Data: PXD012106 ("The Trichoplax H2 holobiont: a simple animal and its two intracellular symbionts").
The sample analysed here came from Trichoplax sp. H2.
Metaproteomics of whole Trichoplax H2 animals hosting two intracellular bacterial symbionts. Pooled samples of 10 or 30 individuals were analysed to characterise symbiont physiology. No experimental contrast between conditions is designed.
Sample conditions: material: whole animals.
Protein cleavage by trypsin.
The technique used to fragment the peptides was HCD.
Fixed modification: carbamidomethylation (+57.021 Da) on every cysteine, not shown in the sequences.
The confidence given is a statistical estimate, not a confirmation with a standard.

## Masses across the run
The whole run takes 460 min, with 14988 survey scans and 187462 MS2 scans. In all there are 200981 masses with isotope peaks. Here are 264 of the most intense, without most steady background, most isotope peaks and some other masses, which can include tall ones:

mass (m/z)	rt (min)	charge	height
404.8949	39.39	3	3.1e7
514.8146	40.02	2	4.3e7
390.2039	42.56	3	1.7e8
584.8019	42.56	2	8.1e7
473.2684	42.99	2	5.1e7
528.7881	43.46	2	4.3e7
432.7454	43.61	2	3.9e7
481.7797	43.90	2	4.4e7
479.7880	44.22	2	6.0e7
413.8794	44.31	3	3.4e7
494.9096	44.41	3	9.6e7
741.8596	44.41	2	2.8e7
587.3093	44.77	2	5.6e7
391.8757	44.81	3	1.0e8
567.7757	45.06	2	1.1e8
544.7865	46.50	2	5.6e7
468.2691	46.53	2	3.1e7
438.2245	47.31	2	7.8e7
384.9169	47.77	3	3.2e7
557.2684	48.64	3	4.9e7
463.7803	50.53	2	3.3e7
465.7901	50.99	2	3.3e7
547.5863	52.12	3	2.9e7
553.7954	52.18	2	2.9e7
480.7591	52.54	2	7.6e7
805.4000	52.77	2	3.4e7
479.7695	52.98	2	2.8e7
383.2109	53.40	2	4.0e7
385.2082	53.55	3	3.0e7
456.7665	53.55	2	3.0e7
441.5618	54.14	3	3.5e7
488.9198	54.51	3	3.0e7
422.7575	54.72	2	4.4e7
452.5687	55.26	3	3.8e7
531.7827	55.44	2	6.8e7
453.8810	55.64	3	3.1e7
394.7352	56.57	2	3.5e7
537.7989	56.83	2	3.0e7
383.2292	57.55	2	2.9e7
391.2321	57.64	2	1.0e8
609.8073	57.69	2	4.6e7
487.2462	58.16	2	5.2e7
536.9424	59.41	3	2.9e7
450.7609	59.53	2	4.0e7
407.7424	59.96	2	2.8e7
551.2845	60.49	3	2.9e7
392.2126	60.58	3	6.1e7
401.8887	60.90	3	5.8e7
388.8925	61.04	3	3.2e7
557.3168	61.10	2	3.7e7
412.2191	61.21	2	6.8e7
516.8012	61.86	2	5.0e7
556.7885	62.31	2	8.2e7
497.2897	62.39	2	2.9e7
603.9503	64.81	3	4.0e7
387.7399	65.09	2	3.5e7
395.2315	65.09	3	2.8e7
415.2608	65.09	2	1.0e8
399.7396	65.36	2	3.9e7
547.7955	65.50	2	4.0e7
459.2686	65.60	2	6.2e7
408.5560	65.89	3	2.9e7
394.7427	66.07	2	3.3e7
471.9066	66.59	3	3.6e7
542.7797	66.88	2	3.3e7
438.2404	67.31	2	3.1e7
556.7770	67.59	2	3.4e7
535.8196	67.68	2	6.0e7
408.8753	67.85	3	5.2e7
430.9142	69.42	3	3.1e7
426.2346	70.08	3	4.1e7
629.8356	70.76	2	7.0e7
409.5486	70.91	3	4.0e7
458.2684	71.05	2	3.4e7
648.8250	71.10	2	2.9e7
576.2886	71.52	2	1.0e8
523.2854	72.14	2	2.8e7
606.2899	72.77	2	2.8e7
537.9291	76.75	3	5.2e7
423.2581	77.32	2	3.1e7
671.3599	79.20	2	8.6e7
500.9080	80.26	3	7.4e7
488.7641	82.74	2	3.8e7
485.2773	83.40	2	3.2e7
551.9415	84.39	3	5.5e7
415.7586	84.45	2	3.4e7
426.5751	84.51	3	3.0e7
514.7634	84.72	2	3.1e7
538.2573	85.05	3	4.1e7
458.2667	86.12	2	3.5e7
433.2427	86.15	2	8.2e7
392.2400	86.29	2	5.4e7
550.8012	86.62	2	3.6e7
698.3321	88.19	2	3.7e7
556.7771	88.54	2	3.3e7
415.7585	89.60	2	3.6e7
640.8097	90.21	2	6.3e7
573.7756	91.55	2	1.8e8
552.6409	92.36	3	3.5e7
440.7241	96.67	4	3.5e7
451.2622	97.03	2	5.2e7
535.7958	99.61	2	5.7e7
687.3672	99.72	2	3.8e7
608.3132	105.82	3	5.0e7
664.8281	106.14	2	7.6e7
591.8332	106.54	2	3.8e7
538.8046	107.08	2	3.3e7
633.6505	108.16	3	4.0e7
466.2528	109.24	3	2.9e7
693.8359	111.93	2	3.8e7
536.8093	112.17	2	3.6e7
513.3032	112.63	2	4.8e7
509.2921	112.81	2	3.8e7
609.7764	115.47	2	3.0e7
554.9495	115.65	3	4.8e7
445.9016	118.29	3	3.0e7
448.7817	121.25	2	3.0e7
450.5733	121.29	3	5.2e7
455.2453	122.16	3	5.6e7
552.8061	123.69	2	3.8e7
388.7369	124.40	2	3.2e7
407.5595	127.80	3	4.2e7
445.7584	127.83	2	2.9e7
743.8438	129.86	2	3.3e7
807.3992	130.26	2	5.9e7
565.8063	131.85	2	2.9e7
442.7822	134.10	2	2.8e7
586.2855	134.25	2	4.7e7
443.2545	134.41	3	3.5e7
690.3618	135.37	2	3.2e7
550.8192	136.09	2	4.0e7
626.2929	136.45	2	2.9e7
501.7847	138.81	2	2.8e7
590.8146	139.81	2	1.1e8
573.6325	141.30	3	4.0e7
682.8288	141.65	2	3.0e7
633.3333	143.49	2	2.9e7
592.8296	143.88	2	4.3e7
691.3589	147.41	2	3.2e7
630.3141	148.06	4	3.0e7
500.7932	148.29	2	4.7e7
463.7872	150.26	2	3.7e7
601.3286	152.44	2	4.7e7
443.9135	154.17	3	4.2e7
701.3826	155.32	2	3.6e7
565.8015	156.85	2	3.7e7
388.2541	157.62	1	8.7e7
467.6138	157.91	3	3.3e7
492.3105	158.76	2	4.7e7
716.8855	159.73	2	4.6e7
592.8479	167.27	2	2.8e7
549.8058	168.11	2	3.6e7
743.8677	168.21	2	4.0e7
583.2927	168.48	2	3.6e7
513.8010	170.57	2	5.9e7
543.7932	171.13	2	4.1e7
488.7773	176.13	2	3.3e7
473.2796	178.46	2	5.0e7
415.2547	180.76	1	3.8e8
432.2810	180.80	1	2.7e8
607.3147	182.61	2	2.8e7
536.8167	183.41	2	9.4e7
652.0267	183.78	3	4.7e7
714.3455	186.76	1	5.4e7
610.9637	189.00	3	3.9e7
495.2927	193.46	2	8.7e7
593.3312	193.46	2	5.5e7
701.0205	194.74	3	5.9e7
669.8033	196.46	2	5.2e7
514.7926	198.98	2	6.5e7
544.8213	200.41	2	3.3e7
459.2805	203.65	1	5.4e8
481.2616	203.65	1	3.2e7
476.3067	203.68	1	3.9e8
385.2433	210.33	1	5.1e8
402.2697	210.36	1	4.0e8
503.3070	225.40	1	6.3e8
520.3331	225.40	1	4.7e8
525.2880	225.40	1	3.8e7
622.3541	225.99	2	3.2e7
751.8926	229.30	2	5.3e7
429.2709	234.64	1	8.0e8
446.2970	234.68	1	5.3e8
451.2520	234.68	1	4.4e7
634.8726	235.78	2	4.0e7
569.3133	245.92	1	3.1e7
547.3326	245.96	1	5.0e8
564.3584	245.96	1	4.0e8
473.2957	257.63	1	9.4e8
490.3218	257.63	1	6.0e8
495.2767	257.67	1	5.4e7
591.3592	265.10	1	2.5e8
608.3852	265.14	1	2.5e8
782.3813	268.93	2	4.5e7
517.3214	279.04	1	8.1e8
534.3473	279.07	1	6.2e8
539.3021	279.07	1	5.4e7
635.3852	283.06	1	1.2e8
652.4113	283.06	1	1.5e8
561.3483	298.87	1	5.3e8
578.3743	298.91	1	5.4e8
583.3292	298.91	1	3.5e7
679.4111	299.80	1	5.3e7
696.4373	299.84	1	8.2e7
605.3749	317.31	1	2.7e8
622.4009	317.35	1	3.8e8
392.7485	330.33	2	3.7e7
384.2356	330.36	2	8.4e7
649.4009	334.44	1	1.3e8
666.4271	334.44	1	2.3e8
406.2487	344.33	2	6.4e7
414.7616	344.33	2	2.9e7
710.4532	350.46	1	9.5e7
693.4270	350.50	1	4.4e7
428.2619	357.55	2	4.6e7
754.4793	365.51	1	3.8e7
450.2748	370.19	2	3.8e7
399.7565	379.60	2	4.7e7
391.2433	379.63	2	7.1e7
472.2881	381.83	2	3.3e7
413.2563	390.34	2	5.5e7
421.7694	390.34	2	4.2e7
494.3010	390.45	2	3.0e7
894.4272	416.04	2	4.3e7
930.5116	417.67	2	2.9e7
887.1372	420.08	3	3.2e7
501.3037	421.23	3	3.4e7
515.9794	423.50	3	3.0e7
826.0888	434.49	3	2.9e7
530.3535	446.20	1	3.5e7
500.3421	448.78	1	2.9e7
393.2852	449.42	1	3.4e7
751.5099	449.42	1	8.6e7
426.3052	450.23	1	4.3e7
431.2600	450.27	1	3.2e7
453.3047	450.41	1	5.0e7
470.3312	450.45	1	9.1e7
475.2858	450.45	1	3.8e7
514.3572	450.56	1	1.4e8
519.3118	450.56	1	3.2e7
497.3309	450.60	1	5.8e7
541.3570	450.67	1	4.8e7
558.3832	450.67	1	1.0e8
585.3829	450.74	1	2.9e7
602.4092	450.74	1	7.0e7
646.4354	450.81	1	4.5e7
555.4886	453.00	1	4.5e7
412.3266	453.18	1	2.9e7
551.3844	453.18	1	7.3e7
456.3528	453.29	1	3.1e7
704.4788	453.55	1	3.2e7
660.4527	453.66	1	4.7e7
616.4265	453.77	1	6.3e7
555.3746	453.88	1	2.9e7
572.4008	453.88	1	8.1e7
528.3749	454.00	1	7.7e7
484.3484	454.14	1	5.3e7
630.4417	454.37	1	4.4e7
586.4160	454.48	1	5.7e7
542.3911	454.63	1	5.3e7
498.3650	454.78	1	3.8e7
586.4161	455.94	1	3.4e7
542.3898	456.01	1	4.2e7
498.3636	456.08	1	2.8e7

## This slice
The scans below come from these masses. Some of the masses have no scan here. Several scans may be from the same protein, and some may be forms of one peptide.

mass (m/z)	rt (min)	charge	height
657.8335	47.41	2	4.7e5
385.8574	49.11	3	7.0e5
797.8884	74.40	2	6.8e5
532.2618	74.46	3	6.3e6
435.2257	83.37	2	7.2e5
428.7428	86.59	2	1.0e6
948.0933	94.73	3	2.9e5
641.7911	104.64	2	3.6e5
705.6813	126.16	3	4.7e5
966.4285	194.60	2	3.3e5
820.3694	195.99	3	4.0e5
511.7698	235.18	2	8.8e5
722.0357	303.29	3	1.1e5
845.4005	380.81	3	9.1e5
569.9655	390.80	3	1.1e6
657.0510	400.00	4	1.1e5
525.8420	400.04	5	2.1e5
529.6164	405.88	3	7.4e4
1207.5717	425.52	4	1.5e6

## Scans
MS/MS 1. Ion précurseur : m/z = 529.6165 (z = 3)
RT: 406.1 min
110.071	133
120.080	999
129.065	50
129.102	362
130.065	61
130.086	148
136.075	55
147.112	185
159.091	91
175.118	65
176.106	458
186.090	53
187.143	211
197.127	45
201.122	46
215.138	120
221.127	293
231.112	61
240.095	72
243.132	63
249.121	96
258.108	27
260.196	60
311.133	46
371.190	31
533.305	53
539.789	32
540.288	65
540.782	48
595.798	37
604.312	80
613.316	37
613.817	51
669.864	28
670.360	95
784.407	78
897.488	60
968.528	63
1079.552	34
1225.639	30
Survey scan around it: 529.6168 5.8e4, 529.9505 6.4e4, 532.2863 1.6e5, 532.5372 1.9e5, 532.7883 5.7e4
Assignments: y1+ at 147.112; y2+ at 260.196; y4+ at 533.305; y5+ at 670.360; y6+ at 784.407; y7+ at 897.488; y8+ at 968.528; y10+ at 1225.639; y10++ at 613.316; y11++ at 669.864; b2+ at 249.121; y1-H2O+ at 129.102; y1-NH3+ at 130.086; y9-NH3+ at 1079.552; y9-H2O++ at 539.789; y9-NH3++ at 540.288; y10-H2O++ at 604.312; b2-H2O+ at 231.112; a2+ at 221.127; int. TI-CO at 187.143; int. TI-H2O at 197.127; int. TI at 215.138; int. EQ-H2O at 240.095; int. IE at 243.132; int. EQ at 258.108; int. IEQ at 371.190; imm(H) at 110.071; imm(F) at 120.080; imm(W) at 159.091; y10++ M+1 at 613.817
Interpretation: FTIEQALNHSWLK
Probability correct: 99%

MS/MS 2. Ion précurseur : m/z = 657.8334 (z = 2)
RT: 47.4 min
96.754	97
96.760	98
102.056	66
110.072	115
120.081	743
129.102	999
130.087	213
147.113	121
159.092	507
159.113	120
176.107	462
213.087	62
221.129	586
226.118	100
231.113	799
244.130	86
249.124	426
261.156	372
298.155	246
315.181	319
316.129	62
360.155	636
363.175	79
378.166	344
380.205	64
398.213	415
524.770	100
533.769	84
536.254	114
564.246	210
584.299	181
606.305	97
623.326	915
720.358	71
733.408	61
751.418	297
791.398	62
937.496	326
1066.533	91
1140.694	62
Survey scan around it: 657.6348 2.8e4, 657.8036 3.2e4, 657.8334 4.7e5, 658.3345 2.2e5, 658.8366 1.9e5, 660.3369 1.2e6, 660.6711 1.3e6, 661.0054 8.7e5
Assignments: y1+ at 147.113; y2+ at 261.156; y3+ at 398.213; y5+ at 623.326; y6+ at 751.418; y7+ at 937.496; y8+ at 1066.533; y8++ at 533.769; y9++ at 584.299; b2+ at 249.124; b3+ at 378.166; b4+ at 564.246; y1-H2O+ at 129.102; y1-NH3+ at 130.087; y2-NH3+ at 244.130; y3-H2O+ at 380.205; y5-NH3+ at 606.305; y8-H2O++ at 524.770; b2-H2O+ at 231.113; b3-H2O+ at 360.155; a2+ at 221.129; a4+ at 536.254; int. PQ at 226.118; int. WK at 315.181; int. EW at 316.129; int. PQH at 363.175; imm(E) at 102.056; imm(H) at 110.072; imm(F) at 120.081; imm(W) at 159.092
Interpretation: FTEWKPQHNK
Probability correct: 99%

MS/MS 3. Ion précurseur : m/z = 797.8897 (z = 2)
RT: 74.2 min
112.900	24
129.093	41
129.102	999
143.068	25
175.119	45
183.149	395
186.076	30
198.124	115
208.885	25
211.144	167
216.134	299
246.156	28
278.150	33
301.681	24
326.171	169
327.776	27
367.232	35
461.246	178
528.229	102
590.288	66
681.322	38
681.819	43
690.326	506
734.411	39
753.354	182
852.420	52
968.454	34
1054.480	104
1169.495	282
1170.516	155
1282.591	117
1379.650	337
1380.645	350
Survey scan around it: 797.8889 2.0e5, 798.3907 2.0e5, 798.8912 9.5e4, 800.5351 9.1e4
Assignments: y1+ at 175.119; y2+ at 246.156; y5+ at 461.246; y6+ at 590.288; y7+ at 753.354; y8+ at 852.420; y10+ at 1054.480; y12+ at 1282.591; y13+ at 1379.650; y13++ at 690.326; b2+ at 216.134; y13-H2O++ at 681.322; y13-NH3++ at 681.819; b2-H2O+ at 198.124; int. PL-CO at 183.149; int. PL at 211.144; int. PLD at 326.171; int. PLDSD at 528.229; y13+ M+1 at 1380.645
Interpretation: SKPLDSDVYEGSAAR
Probability correct: 99%

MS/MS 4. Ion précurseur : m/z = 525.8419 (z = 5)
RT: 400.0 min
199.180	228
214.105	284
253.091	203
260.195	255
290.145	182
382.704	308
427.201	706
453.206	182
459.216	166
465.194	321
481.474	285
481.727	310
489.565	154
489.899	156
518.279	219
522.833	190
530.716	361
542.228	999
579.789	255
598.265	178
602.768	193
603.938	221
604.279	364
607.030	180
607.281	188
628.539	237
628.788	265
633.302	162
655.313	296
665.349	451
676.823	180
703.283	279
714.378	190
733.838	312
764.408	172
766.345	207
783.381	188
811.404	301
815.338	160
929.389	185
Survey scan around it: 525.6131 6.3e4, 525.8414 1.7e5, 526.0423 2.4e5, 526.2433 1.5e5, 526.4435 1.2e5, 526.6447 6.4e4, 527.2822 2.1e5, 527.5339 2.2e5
Assignments: y2+ at 290.145; y3+ at 427.201; y3++ at 214.105; y4+ at 542.228; y5+ at 655.313; y6+ at 815.338; y7+ at 929.389; y7++ at 465.194; y8++ at 530.716; y14+++ at 603.938; b4+ at 459.216; b6+ at 703.283; b12++ at 733.838; b12+++ at 489.565; b13++ at 783.381; b15+++ at 604.279; int. DH at 253.091; b12+++ M+1 at 489.899
Interpretation: NSKEEDIHREIDVMNCLDHDR
Probability correct: 99%

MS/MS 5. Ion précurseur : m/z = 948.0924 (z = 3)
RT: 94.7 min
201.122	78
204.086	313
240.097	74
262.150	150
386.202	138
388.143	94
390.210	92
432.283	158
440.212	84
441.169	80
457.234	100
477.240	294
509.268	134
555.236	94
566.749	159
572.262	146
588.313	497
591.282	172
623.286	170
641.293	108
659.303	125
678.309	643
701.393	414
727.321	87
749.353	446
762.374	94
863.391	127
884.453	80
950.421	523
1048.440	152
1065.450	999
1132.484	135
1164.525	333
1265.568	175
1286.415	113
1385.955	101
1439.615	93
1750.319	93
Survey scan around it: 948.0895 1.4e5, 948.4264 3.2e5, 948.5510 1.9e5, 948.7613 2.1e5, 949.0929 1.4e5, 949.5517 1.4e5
Assignments: y2+ at 262.150; y3+ at 390.210; y4+ at 477.240; y5+ at 591.282; y6+ at 678.309; y7+ at 749.353; y8+ at 863.391; y9+ at 950.421; y10+ at 1065.450; y11+ at 1164.525; y12+ at 1265.568; y14+ at 1439.615; b4+ at 386.202; b5+ at 457.234; b6+ at 572.262; b7+ at 659.303; b12+ at 1132.484; y10-NH3+ at 1048.440; b5-NH3+ at 440.212; b6-NH3+ at 555.236; b7-H2O+ at 641.293; int. TV at 201.122; int. NSAD at 388.143
Interpretation: LANSADSSSGNQLASSSTVDSNASNSQSR
Probability correct: 99%

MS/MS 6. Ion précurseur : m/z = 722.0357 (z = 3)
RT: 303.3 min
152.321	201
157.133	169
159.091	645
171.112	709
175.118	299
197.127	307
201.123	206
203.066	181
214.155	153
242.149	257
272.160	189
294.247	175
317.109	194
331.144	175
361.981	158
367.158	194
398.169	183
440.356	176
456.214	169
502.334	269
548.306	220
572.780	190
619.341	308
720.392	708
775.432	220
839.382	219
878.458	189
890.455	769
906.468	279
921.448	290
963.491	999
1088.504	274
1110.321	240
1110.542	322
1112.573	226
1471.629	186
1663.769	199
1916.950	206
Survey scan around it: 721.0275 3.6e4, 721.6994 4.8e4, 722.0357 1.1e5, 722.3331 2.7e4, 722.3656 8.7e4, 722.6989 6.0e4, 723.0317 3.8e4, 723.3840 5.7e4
Assignments: none
Interpretation: no peptide assigned

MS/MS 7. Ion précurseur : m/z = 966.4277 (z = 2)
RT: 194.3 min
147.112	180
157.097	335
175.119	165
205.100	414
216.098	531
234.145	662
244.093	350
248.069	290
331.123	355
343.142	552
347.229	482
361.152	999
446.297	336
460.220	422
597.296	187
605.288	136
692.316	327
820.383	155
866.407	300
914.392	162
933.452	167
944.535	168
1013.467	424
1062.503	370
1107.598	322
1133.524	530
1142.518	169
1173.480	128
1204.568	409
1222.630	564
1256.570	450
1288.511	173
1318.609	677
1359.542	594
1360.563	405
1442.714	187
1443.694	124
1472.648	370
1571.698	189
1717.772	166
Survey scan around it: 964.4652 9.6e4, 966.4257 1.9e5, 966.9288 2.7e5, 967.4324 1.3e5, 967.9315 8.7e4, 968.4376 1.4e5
Assignments: y1+ at 175.119; y5+ at 597.296; y8+ at 914.392; y9+ at 1013.467; y10+ at 1173.480; y11+ at 1288.511; y12+ at 1359.542; y13+ at 1472.648; y14+ at 1571.698; b2+ at 248.069; b3+ at 361.152; b4+ at 460.220; b3-H2O+ at 343.142
Interpretation: CSLVIADCVSDDSATYR
Probability correct: 99%

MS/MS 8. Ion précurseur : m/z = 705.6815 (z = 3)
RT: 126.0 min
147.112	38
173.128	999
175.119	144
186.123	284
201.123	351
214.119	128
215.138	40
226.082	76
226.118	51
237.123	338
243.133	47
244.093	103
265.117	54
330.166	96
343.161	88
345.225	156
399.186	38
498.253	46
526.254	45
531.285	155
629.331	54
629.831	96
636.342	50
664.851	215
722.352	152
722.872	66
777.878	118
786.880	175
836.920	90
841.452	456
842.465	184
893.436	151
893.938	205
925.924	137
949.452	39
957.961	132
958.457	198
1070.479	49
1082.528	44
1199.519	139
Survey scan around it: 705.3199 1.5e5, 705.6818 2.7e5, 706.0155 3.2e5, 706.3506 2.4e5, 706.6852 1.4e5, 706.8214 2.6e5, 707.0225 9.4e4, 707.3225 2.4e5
Assignments: y1+ at 175.119; y3+ at 345.225; y5+ at 531.285; y8+ at 841.452; y12++ at 629.331; y13++ at 664.851; y14++ at 722.352; y15++ at 786.880; y17++ at 893.436; y18++ at 957.961; b2+ at 201.123; b3+ at 330.166; y15-H2O++ at 777.878; y18-NH3++ at 949.452; b5-NH3+ at 526.254; a2+ at 173.128; int. NV-CO at 186.123; int. NV at 214.119; int. LE-CO at 215.138; int. EN-H2O at 226.082; int. LE at 243.133; int. EN at 244.093; int. ENV at 343.161; y17++ M+1 at 893.938; y18++ M+1 at 958.457
Interpretation: SLENVQ(deam)DASSNKPNVGEGLR
Probability correct: 60%
Lower-ranked matches: SLEN(deam)VQDASSNKPNVGEGLR (35%)

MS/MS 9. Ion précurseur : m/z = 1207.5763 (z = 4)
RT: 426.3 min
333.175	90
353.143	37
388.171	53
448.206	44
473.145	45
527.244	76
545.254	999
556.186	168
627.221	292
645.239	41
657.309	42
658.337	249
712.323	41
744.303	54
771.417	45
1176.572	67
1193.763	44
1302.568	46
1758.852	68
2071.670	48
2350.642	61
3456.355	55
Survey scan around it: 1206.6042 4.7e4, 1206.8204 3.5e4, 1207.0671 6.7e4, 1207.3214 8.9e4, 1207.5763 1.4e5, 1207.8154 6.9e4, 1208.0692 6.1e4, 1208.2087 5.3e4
Assignments: none
Interpretation: no confident match

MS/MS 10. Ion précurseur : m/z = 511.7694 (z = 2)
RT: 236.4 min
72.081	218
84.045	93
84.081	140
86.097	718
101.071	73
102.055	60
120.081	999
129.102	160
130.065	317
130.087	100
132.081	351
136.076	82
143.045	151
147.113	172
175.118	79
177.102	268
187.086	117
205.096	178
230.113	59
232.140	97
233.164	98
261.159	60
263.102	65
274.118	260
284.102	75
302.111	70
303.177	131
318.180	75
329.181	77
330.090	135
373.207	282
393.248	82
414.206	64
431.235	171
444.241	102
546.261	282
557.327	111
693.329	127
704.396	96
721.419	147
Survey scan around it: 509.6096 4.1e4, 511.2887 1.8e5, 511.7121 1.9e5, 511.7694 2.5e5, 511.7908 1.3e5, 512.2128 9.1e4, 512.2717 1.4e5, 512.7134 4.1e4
Assignments: y1+ at 147.113; y3+ at 393.248; y6+ at 721.419; b2+ at 302.111; y1-H2O+ at 129.102; y1-NH3+ at 130.087; y6-NH3+ at 704.396; b2-H2O+ at 284.102; a2+ at 274.118; int. TQV at 329.181; imm(V) at 72.081; imm(Q-NH3) at 84.045; imm(K-NH3) at 84.081; imm(Q) at 101.071; imm(F) at 120.081
Interpretation: DWTQVFVK
Probability correct: 90%

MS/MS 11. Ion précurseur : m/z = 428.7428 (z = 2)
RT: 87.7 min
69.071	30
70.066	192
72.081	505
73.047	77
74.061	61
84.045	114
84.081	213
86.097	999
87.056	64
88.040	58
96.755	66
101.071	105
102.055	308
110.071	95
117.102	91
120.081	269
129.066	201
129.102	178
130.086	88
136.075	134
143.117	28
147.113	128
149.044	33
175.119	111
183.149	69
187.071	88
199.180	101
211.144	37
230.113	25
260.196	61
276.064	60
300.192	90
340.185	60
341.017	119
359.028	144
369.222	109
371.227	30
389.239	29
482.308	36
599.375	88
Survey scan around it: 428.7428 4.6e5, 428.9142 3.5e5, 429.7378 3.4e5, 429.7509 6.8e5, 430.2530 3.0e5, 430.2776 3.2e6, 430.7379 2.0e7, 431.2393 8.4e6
Assignments: y1+ at 147.113; y2+ at 260.196; y3+ at 389.239; y5+ at 599.375; y5++ at 300.192; b2+ at 129.066; y1-H2O+ at 129.102; y1-NH3+ at 130.086; y3-H2O+ at 371.227; a2+ at 101.071; a3+ at 230.113; int. EPI at 340.185; imm(P) at 70.066; imm(E-H2O) at 84.045; imm(K-NH3) at 84.081; imm(L/I) at 86.097; imm(E) at 102.055
Interpretation: AGEPIELK
Probability correct: 99%

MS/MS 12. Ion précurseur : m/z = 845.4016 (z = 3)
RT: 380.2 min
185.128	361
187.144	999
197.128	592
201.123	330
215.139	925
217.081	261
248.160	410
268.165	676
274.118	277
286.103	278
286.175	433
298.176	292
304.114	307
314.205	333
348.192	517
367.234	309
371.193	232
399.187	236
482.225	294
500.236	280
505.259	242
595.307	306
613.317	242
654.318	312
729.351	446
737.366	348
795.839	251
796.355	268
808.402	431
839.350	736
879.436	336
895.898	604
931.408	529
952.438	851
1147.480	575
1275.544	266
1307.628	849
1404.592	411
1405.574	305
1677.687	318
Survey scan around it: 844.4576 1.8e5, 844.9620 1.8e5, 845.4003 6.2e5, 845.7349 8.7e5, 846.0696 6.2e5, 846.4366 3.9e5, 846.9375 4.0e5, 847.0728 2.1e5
Assignments: y2+ at 248.160; y4+ at 505.259; y6+ at 729.351; y8+ at 931.408; y10+ at 1147.480; y11+ at 1275.544; y12+ at 1404.592; y13++ at 795.839; y14+ at 1677.687; y14++ at 839.350; y15++ at 895.898; y16++ at 952.438; b2+ at 215.139; b2-H2O+ at 197.128; b3-H2O+ at 298.176; b5-H2O+ at 500.236; b6-H2O+ at 613.317; a2+ at 187.144; int. SI at 201.123; int. TD at 217.081; int. SW at 274.118; int. TDS-H2O at 286.103; int. TDS at 304.114; int. SIL at 314.205
Interpretation: LTTDSILLSWEQSESDSHQETK
Probability correct: 99%

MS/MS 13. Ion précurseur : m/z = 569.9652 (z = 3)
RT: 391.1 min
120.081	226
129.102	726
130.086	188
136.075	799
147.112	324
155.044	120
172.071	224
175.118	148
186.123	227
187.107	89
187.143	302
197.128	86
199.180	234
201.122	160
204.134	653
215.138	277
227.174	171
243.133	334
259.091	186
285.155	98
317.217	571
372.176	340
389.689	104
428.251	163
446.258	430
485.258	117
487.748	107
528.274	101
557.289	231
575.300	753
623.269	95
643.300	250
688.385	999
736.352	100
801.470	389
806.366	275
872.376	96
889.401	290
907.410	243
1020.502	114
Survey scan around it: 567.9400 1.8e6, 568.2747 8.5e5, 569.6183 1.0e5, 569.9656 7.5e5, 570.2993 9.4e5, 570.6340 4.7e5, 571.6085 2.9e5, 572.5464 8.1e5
Assignments: y1+ at 147.112; y2+ at 204.134; y3+ at 317.217; y4+ at 446.258; y5+ at 575.300; y6+ at 688.385; y7+ at 801.470; b2+ at 172.071; b3+ at 285.155; b5+ at 528.274; b6+ at 643.300; b7+ at 806.366; b8+ at 907.410; b9+ at 1020.502; y1-H2O+ at 129.102; y1-NH3+ at 130.086; y2-H2O+ at 186.123; y2-NH3+ at 187.107; y4-H2O+ at 428.251; y5-H2O+ at 557.289; b2-NH3+ at 155.044; b8-H2O+ at 889.401; int. TL-CO at 187.143; int. TL-H2O at 197.128; int. LL-CO at 199.180; int. TL at 215.138; int. LL at 227.174; int. LE at 243.133; int. EE at 259.091; int. LEE at 372.176; int. LLEE at 485.258; imm(Y) at 136.075
Interpretation: GNLKDDYTLLEELGK
Probability correct: 99%

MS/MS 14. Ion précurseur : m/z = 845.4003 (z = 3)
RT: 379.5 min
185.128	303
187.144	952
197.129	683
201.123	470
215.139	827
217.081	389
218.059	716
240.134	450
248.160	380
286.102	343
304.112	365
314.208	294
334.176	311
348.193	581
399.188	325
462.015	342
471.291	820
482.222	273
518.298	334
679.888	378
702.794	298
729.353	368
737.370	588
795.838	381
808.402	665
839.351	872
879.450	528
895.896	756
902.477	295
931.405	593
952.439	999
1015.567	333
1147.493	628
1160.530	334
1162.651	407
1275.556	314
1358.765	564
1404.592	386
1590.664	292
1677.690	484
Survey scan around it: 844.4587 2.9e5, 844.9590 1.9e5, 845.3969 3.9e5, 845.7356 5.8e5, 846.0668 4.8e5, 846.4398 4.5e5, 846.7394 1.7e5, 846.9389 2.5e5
Same precursor as scan 12. Recurring here: scan 12's y10+, y11+, y12+, y13++, y14+, y14++, y15++ and y16++.
Assignments: y2+ at 248.160; y6+ at 729.353; y8+ at 931.405; y10+ at 1147.493; y11+ at 1275.556; y12+ at 1404.592; y12++ at 702.794; y13+ at 1590.664; y13++ at 795.838; y14+ at 1677.690; y14++ at 839.351; y15++ at 895.896; y16++ at 952.439; y20++ at 1160.530; b2+ at 215.139; b2-H2O+ at 197.129; a2+ at 187.144; int. SI at 201.123; int. TD at 217.081; int. TDS-H2O at 286.102; int. TDS at 304.112; int. SIL at 314.208
Interpretation: LTTDSILLSWEQSESDSHQETK
Probability correct: 99%

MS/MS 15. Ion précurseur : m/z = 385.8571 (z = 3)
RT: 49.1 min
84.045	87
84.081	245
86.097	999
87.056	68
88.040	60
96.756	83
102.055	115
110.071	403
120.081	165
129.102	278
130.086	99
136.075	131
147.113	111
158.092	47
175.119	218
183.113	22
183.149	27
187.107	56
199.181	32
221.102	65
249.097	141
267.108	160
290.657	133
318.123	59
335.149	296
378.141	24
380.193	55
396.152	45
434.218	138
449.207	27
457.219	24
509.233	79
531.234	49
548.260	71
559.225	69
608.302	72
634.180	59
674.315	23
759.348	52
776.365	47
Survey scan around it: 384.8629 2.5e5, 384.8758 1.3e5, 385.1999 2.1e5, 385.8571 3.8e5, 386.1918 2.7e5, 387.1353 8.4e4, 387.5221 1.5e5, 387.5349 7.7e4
Assignments: y1+ at 175.119; y2+ at 335.149; y3+ at 434.218; y4+ at 548.260; y6+ at 776.365; y7++ at 457.219; b3+ at 380.193; b4+ at 509.233; b5+ at 608.302; y1-NH3+ at 158.092; y2-NH3+ at 318.123; y4-NH3+ at 531.234; y6-NH3+ at 759.348; int. EH-H2O at 249.097; int. EH at 267.108; int. EHE-H2O at 378.141; int. EHE at 396.152; imm(E-H2O) at 84.045; imm(L/I) at 86.097; imm(N) at 87.056; imm(E) at 102.055; imm(H) at 110.071
Interpretation: LEHEVNVCR
Probability correct: 99%

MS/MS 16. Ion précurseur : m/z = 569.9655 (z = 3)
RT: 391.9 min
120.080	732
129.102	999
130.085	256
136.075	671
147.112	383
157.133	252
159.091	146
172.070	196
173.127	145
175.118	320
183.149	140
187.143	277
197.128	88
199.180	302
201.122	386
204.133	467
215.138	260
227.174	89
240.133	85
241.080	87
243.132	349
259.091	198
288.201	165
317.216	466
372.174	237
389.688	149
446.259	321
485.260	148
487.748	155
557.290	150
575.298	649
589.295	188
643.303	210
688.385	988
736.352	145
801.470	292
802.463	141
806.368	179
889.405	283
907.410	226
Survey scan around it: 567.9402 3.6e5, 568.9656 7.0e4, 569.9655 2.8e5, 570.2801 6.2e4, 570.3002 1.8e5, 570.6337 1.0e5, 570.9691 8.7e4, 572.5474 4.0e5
Same precursor as scan 13. Recurring here: scan 13's b8+, y1+, y2+, y3+, y4+, y5+, y6+ and y7+.
Assignments: y1+ at 147.112; y2+ at 204.133; y3+ at 317.216; y4+ at 446.259; y5+ at 575.298; y6+ at 688.385; y7+ at 801.470; b2+ at 172.070; b6+ at 643.303; b7+ at 806.368; b8+ at 907.410; y1-H2O+ at 129.102; y1-NH3+ at 130.085; y5-H2O+ at 557.290; b8-H2O+ at 889.405; int. TL-CO at 187.143; int. TL-H2O at 197.128; int. LL-CO at 199.180; int. TL at 215.138; int. LL at 227.174; int. EE-H2O at 241.080; int. LE at 243.132; int. EE at 259.091; int. LEE at 372.174; int. LLEE at 485.260; imm(Y) at 136.075
Interpretation: GNLKDDYTLLEELGK
Probability correct: 99%

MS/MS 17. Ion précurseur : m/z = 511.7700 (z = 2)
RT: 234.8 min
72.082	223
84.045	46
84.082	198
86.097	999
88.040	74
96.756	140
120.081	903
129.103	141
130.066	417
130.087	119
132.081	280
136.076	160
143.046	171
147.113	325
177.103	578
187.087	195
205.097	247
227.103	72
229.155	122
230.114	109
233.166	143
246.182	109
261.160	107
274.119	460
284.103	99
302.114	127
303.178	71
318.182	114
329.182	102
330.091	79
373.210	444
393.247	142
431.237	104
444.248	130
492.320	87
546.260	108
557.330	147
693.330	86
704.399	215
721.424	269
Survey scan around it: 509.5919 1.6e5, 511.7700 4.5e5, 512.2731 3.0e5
Same precursor as scan 10, but 2 min earlier. Recurring here: scan 10's b2+, y1+, y3+ and y6+.
Assignments: y1+ at 147.113; y2+ at 246.182; y3+ at 393.247; y4+ at 492.320; y6+ at 721.424; b2+ at 302.114; y1-H2O+ at 129.103; y1-NH3+ at 130.087; y2-NH3+ at 229.155; y6-NH3+ at 704.399; b2-H2O+ at 284.103; a1+ at 88.040; a2+ at 274.119; int. TQV at 329.182; imm(V) at 72.082; imm(Q-NH3) at 84.045; imm(K-NH3) at 84.082; imm(F) at 120.081
Interpretation: DWTQVFVK
Probability correct: 99%
Probably co-isolated: GFLFLAPEK/2 at m/z 511.29, with b2+ at 205.097; b3+ at 318.182; y3+ at 373.210; y4+ at 444.248; y5+ at 557.330

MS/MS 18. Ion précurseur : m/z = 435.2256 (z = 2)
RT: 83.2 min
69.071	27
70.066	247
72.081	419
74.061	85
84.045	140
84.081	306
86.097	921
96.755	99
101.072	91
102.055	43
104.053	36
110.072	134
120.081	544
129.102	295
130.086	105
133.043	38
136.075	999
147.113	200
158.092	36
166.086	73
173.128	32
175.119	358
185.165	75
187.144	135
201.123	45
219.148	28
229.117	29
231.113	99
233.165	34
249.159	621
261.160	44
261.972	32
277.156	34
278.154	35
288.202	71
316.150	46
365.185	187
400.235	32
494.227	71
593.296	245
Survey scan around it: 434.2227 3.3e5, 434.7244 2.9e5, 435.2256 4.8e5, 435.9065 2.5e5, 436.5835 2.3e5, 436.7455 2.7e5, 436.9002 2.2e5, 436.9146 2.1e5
Assignments: y1+ at 147.113; y2+ at 278.154; y3+ at 365.185; y4+ at 494.227; y5+ at 593.296; b2+ at 277.156; y1-H2O+ at 129.102; y1-NH3+ at 130.086; a2+ at 249.159; int. VE-CO at 201.123; int. VE at 229.117; int. VES at 316.150; imm(V) at 72.081; imm(E-H2O) at 84.045; imm(K-NH3) at 84.081; imm(L/I) at 86.097; imm(E) at 102.055; imm(M) at 104.053; imm(Y) at 136.075
Interpretation: YIVESMK
Probability correct: 98%

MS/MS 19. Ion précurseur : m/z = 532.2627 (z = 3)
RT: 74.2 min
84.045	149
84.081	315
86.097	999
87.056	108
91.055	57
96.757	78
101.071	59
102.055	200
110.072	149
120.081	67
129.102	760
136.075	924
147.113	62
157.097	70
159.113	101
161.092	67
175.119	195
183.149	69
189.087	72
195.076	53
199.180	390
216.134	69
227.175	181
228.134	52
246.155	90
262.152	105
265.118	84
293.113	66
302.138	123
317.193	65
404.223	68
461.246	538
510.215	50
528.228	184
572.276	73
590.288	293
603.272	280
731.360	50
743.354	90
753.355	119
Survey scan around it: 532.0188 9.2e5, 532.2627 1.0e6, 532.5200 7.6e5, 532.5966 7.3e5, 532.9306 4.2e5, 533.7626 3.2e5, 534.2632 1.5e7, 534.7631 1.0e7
Same neutral mass as scan 3, at another charge and at about the same time. The peaks in common include scan 3's b2+, y1+, y2+, y5+, y6+ and y7+.
Assignments: y1+ at 175.119; y2+ at 246.155; y3+ at 317.193; y4+ at 404.223; y5+ at 461.246; y6+ at 590.288; y7+ at 753.355; b2+ at 216.134; b3++ at 157.097; b7+ at 743.354; y6-H2O+ at 572.276; int. YE-CO at 265.118; int. YE at 293.113; int. PLDSD at 528.228; imm(E-H2O) at 84.045; imm(K-NH3) at 84.081; imm(L/I) at 86.097; imm(E) at 102.055; imm(Y) at 136.075
Interpretation: SKPLDSDVYEGSAAR
Probability correct: 99%

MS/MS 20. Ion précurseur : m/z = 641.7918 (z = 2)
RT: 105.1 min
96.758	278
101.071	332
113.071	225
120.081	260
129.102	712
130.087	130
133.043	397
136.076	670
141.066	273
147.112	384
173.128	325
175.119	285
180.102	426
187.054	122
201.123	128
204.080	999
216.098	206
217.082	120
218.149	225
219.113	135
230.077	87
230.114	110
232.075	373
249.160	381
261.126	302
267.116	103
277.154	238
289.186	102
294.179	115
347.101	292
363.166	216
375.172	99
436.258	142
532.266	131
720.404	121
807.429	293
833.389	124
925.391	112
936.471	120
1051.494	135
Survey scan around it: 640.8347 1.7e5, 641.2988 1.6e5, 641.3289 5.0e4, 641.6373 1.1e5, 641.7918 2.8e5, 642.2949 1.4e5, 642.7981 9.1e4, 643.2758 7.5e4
Assignments: y1+ at 147.112; y2+ at 218.149; y3+ at 289.186; y4+ at 436.258; y7+ at 720.404; y8+ at 807.429; y9+ at 936.471; y10+ at 1051.494; b2+ at 232.075; b3+ at 347.101; y1-H2O+ at 129.102; y1-NH3+ at 130.087; y2-NH3+ at 201.123; a1+ at 133.043; a2+ at 204.080; int. ES at 217.082; int. FA at 219.113; imm(F) at 120.081
Interpretation: CADESGNIFAAK
Probability correct: 99%

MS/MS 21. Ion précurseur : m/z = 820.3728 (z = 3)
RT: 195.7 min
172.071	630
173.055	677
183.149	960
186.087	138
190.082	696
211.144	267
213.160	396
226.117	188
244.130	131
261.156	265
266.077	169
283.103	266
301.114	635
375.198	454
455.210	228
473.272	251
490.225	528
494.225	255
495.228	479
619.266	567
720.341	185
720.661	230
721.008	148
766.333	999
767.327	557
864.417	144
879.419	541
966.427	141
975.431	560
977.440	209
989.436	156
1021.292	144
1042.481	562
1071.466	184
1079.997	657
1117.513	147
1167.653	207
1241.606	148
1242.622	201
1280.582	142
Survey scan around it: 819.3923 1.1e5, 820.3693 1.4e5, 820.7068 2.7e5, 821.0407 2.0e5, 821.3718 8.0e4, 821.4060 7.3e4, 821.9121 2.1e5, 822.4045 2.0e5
Assignments: y2+ at 261.156; y3+ at 375.198; y4+ at 490.225; y5+ at 619.266; y6+ at 766.333; y7+ at 879.419; y8+ at 1042.481; y17++ at 1079.997; b2+ at 173.055; b3+ at 301.114; y2-NH3+ at 244.130; b3-H2O+ at 283.103; b5-NH3+ at 494.225; int. PI-CO at 183.149; int. GQ at 186.087; int. PI at 211.144; int. QP at 226.117; int. PIED at 455.210
Interpretation: DGQPIEDENKYQYIFEDNNK
Probability correct: 90%

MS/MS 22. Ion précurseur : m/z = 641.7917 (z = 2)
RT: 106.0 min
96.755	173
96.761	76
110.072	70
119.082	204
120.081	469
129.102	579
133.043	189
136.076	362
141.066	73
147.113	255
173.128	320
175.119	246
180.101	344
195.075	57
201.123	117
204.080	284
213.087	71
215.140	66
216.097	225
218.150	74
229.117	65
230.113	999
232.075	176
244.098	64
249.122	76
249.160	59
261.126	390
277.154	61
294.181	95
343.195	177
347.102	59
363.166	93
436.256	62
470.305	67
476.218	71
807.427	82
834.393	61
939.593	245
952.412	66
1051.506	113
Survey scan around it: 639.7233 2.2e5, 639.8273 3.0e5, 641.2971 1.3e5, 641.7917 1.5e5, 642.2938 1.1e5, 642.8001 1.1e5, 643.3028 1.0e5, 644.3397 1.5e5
Same precursor as scan 20. The peaks in common include that scan's b2+, b3+, y1+, y2+, y4+ and y10+.
Assignments: y1+ at 147.113; y2+ at 218.150; y4+ at 436.256; y10+ at 1051.506; b2+ at 232.075; b3+ at 347.102; y1-H2O+ at 129.102; y2-NH3+ at 201.123; a1+ at 133.043; a2+ at 204.080; imm(F) at 120.081
Interpretation: CADESGNIFAAK
Probability correct: 99%

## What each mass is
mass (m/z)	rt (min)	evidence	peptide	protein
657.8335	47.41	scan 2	FTEWKPQHNK	Myosin light chain kinase, smooth muscle (B3RRX3)
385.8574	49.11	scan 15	LEHEVNVCR	HECT-type E3 ubiquitin transferase (B3RUL4)
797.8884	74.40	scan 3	SKPLDSDVYEGSAAR	Myosin light chain kinase, smooth muscle (B3RRX3)
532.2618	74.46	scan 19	SKPLDSDVYEGSAAR	Myosin light chain kinase, smooth muscle (B3RRX3)
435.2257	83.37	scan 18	YIVESMK	Myosin light chain kinase, smooth muscle (B3RRX3)
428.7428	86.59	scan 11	AGEPIELK	Myosin light chain kinase, smooth muscle (B3RRX3)
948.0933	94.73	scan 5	LANSADSSSGNQLASSSTVDSNASNSQSR	HECT-type E3 ubiquitin transferase (B3RUL4)
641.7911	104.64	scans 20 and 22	CADESGNIFAAK	Myosin light chain kinase, smooth muscle (B3RRX3)
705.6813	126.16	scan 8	SLENVQ(deam)DASSNKPNVGEGLR (site uncertain)	HECT-type E3 ubiquitin transferase (B3RUL4)
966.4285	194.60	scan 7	CSLVIADCVSDDSATYR	Myosin light chain kinase, smooth muscle (B3RRX3)
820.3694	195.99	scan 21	DGQPIEDENKYQYIFEDNNK	Myosin light chain kinase, smooth muscle (B3RRX3)
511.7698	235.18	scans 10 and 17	DWTQVFVK	Myosin light chain kinase, smooth muscle (B3RRX3)
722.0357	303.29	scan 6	no label	-
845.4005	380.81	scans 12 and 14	LTTDSILLSWEQSESDSHQETK	Myosin light chain kinase, smooth muscle (B3RRX3)
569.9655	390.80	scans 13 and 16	GNLKDDYTLLEELGK	Myosin light chain kinase, smooth muscle (B3RRX3)
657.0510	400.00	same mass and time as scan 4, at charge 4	NSKEEDIHREIDVMNCLDHDR	Myosin light chain kinase, smooth muscle (B3RRX3)
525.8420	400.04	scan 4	NSKEEDIHREIDVMNCLDHDR	Myosin light chain kinase, smooth muscle (B3RRX3)
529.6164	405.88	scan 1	FTIEQALNHSWLK	Myosin light chain kinase, smooth muscle (B3RRX3)
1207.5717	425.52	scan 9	no label	-

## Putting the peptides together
- Scans 1, 2, 3, 4, 7, 10, 11, 12, 13, 14, 16, 17, 18, 19, 20, 21 and 22: 12 peptides of Myosin light chain kinase, smooth muscle (TRIADDRAFT_22755, B3RRX3, Trichoplax adhaerens). These scans cover residues 36-43, 127-155, 242-256, 265-276, 282-302, 489-501, 593-607, 626-662, 729-738 and 745-752 of its 770 residues.
- Scans 5, 8 and 15: 3 peptides of HECT-type E3 ubiquitin transferase (TRIADDRAFT_37508, B3RUL4, Trichoplax adhaerens). These scans cover residues 471-479, 1286-1314 and 3337-3356 of its 3980 residues.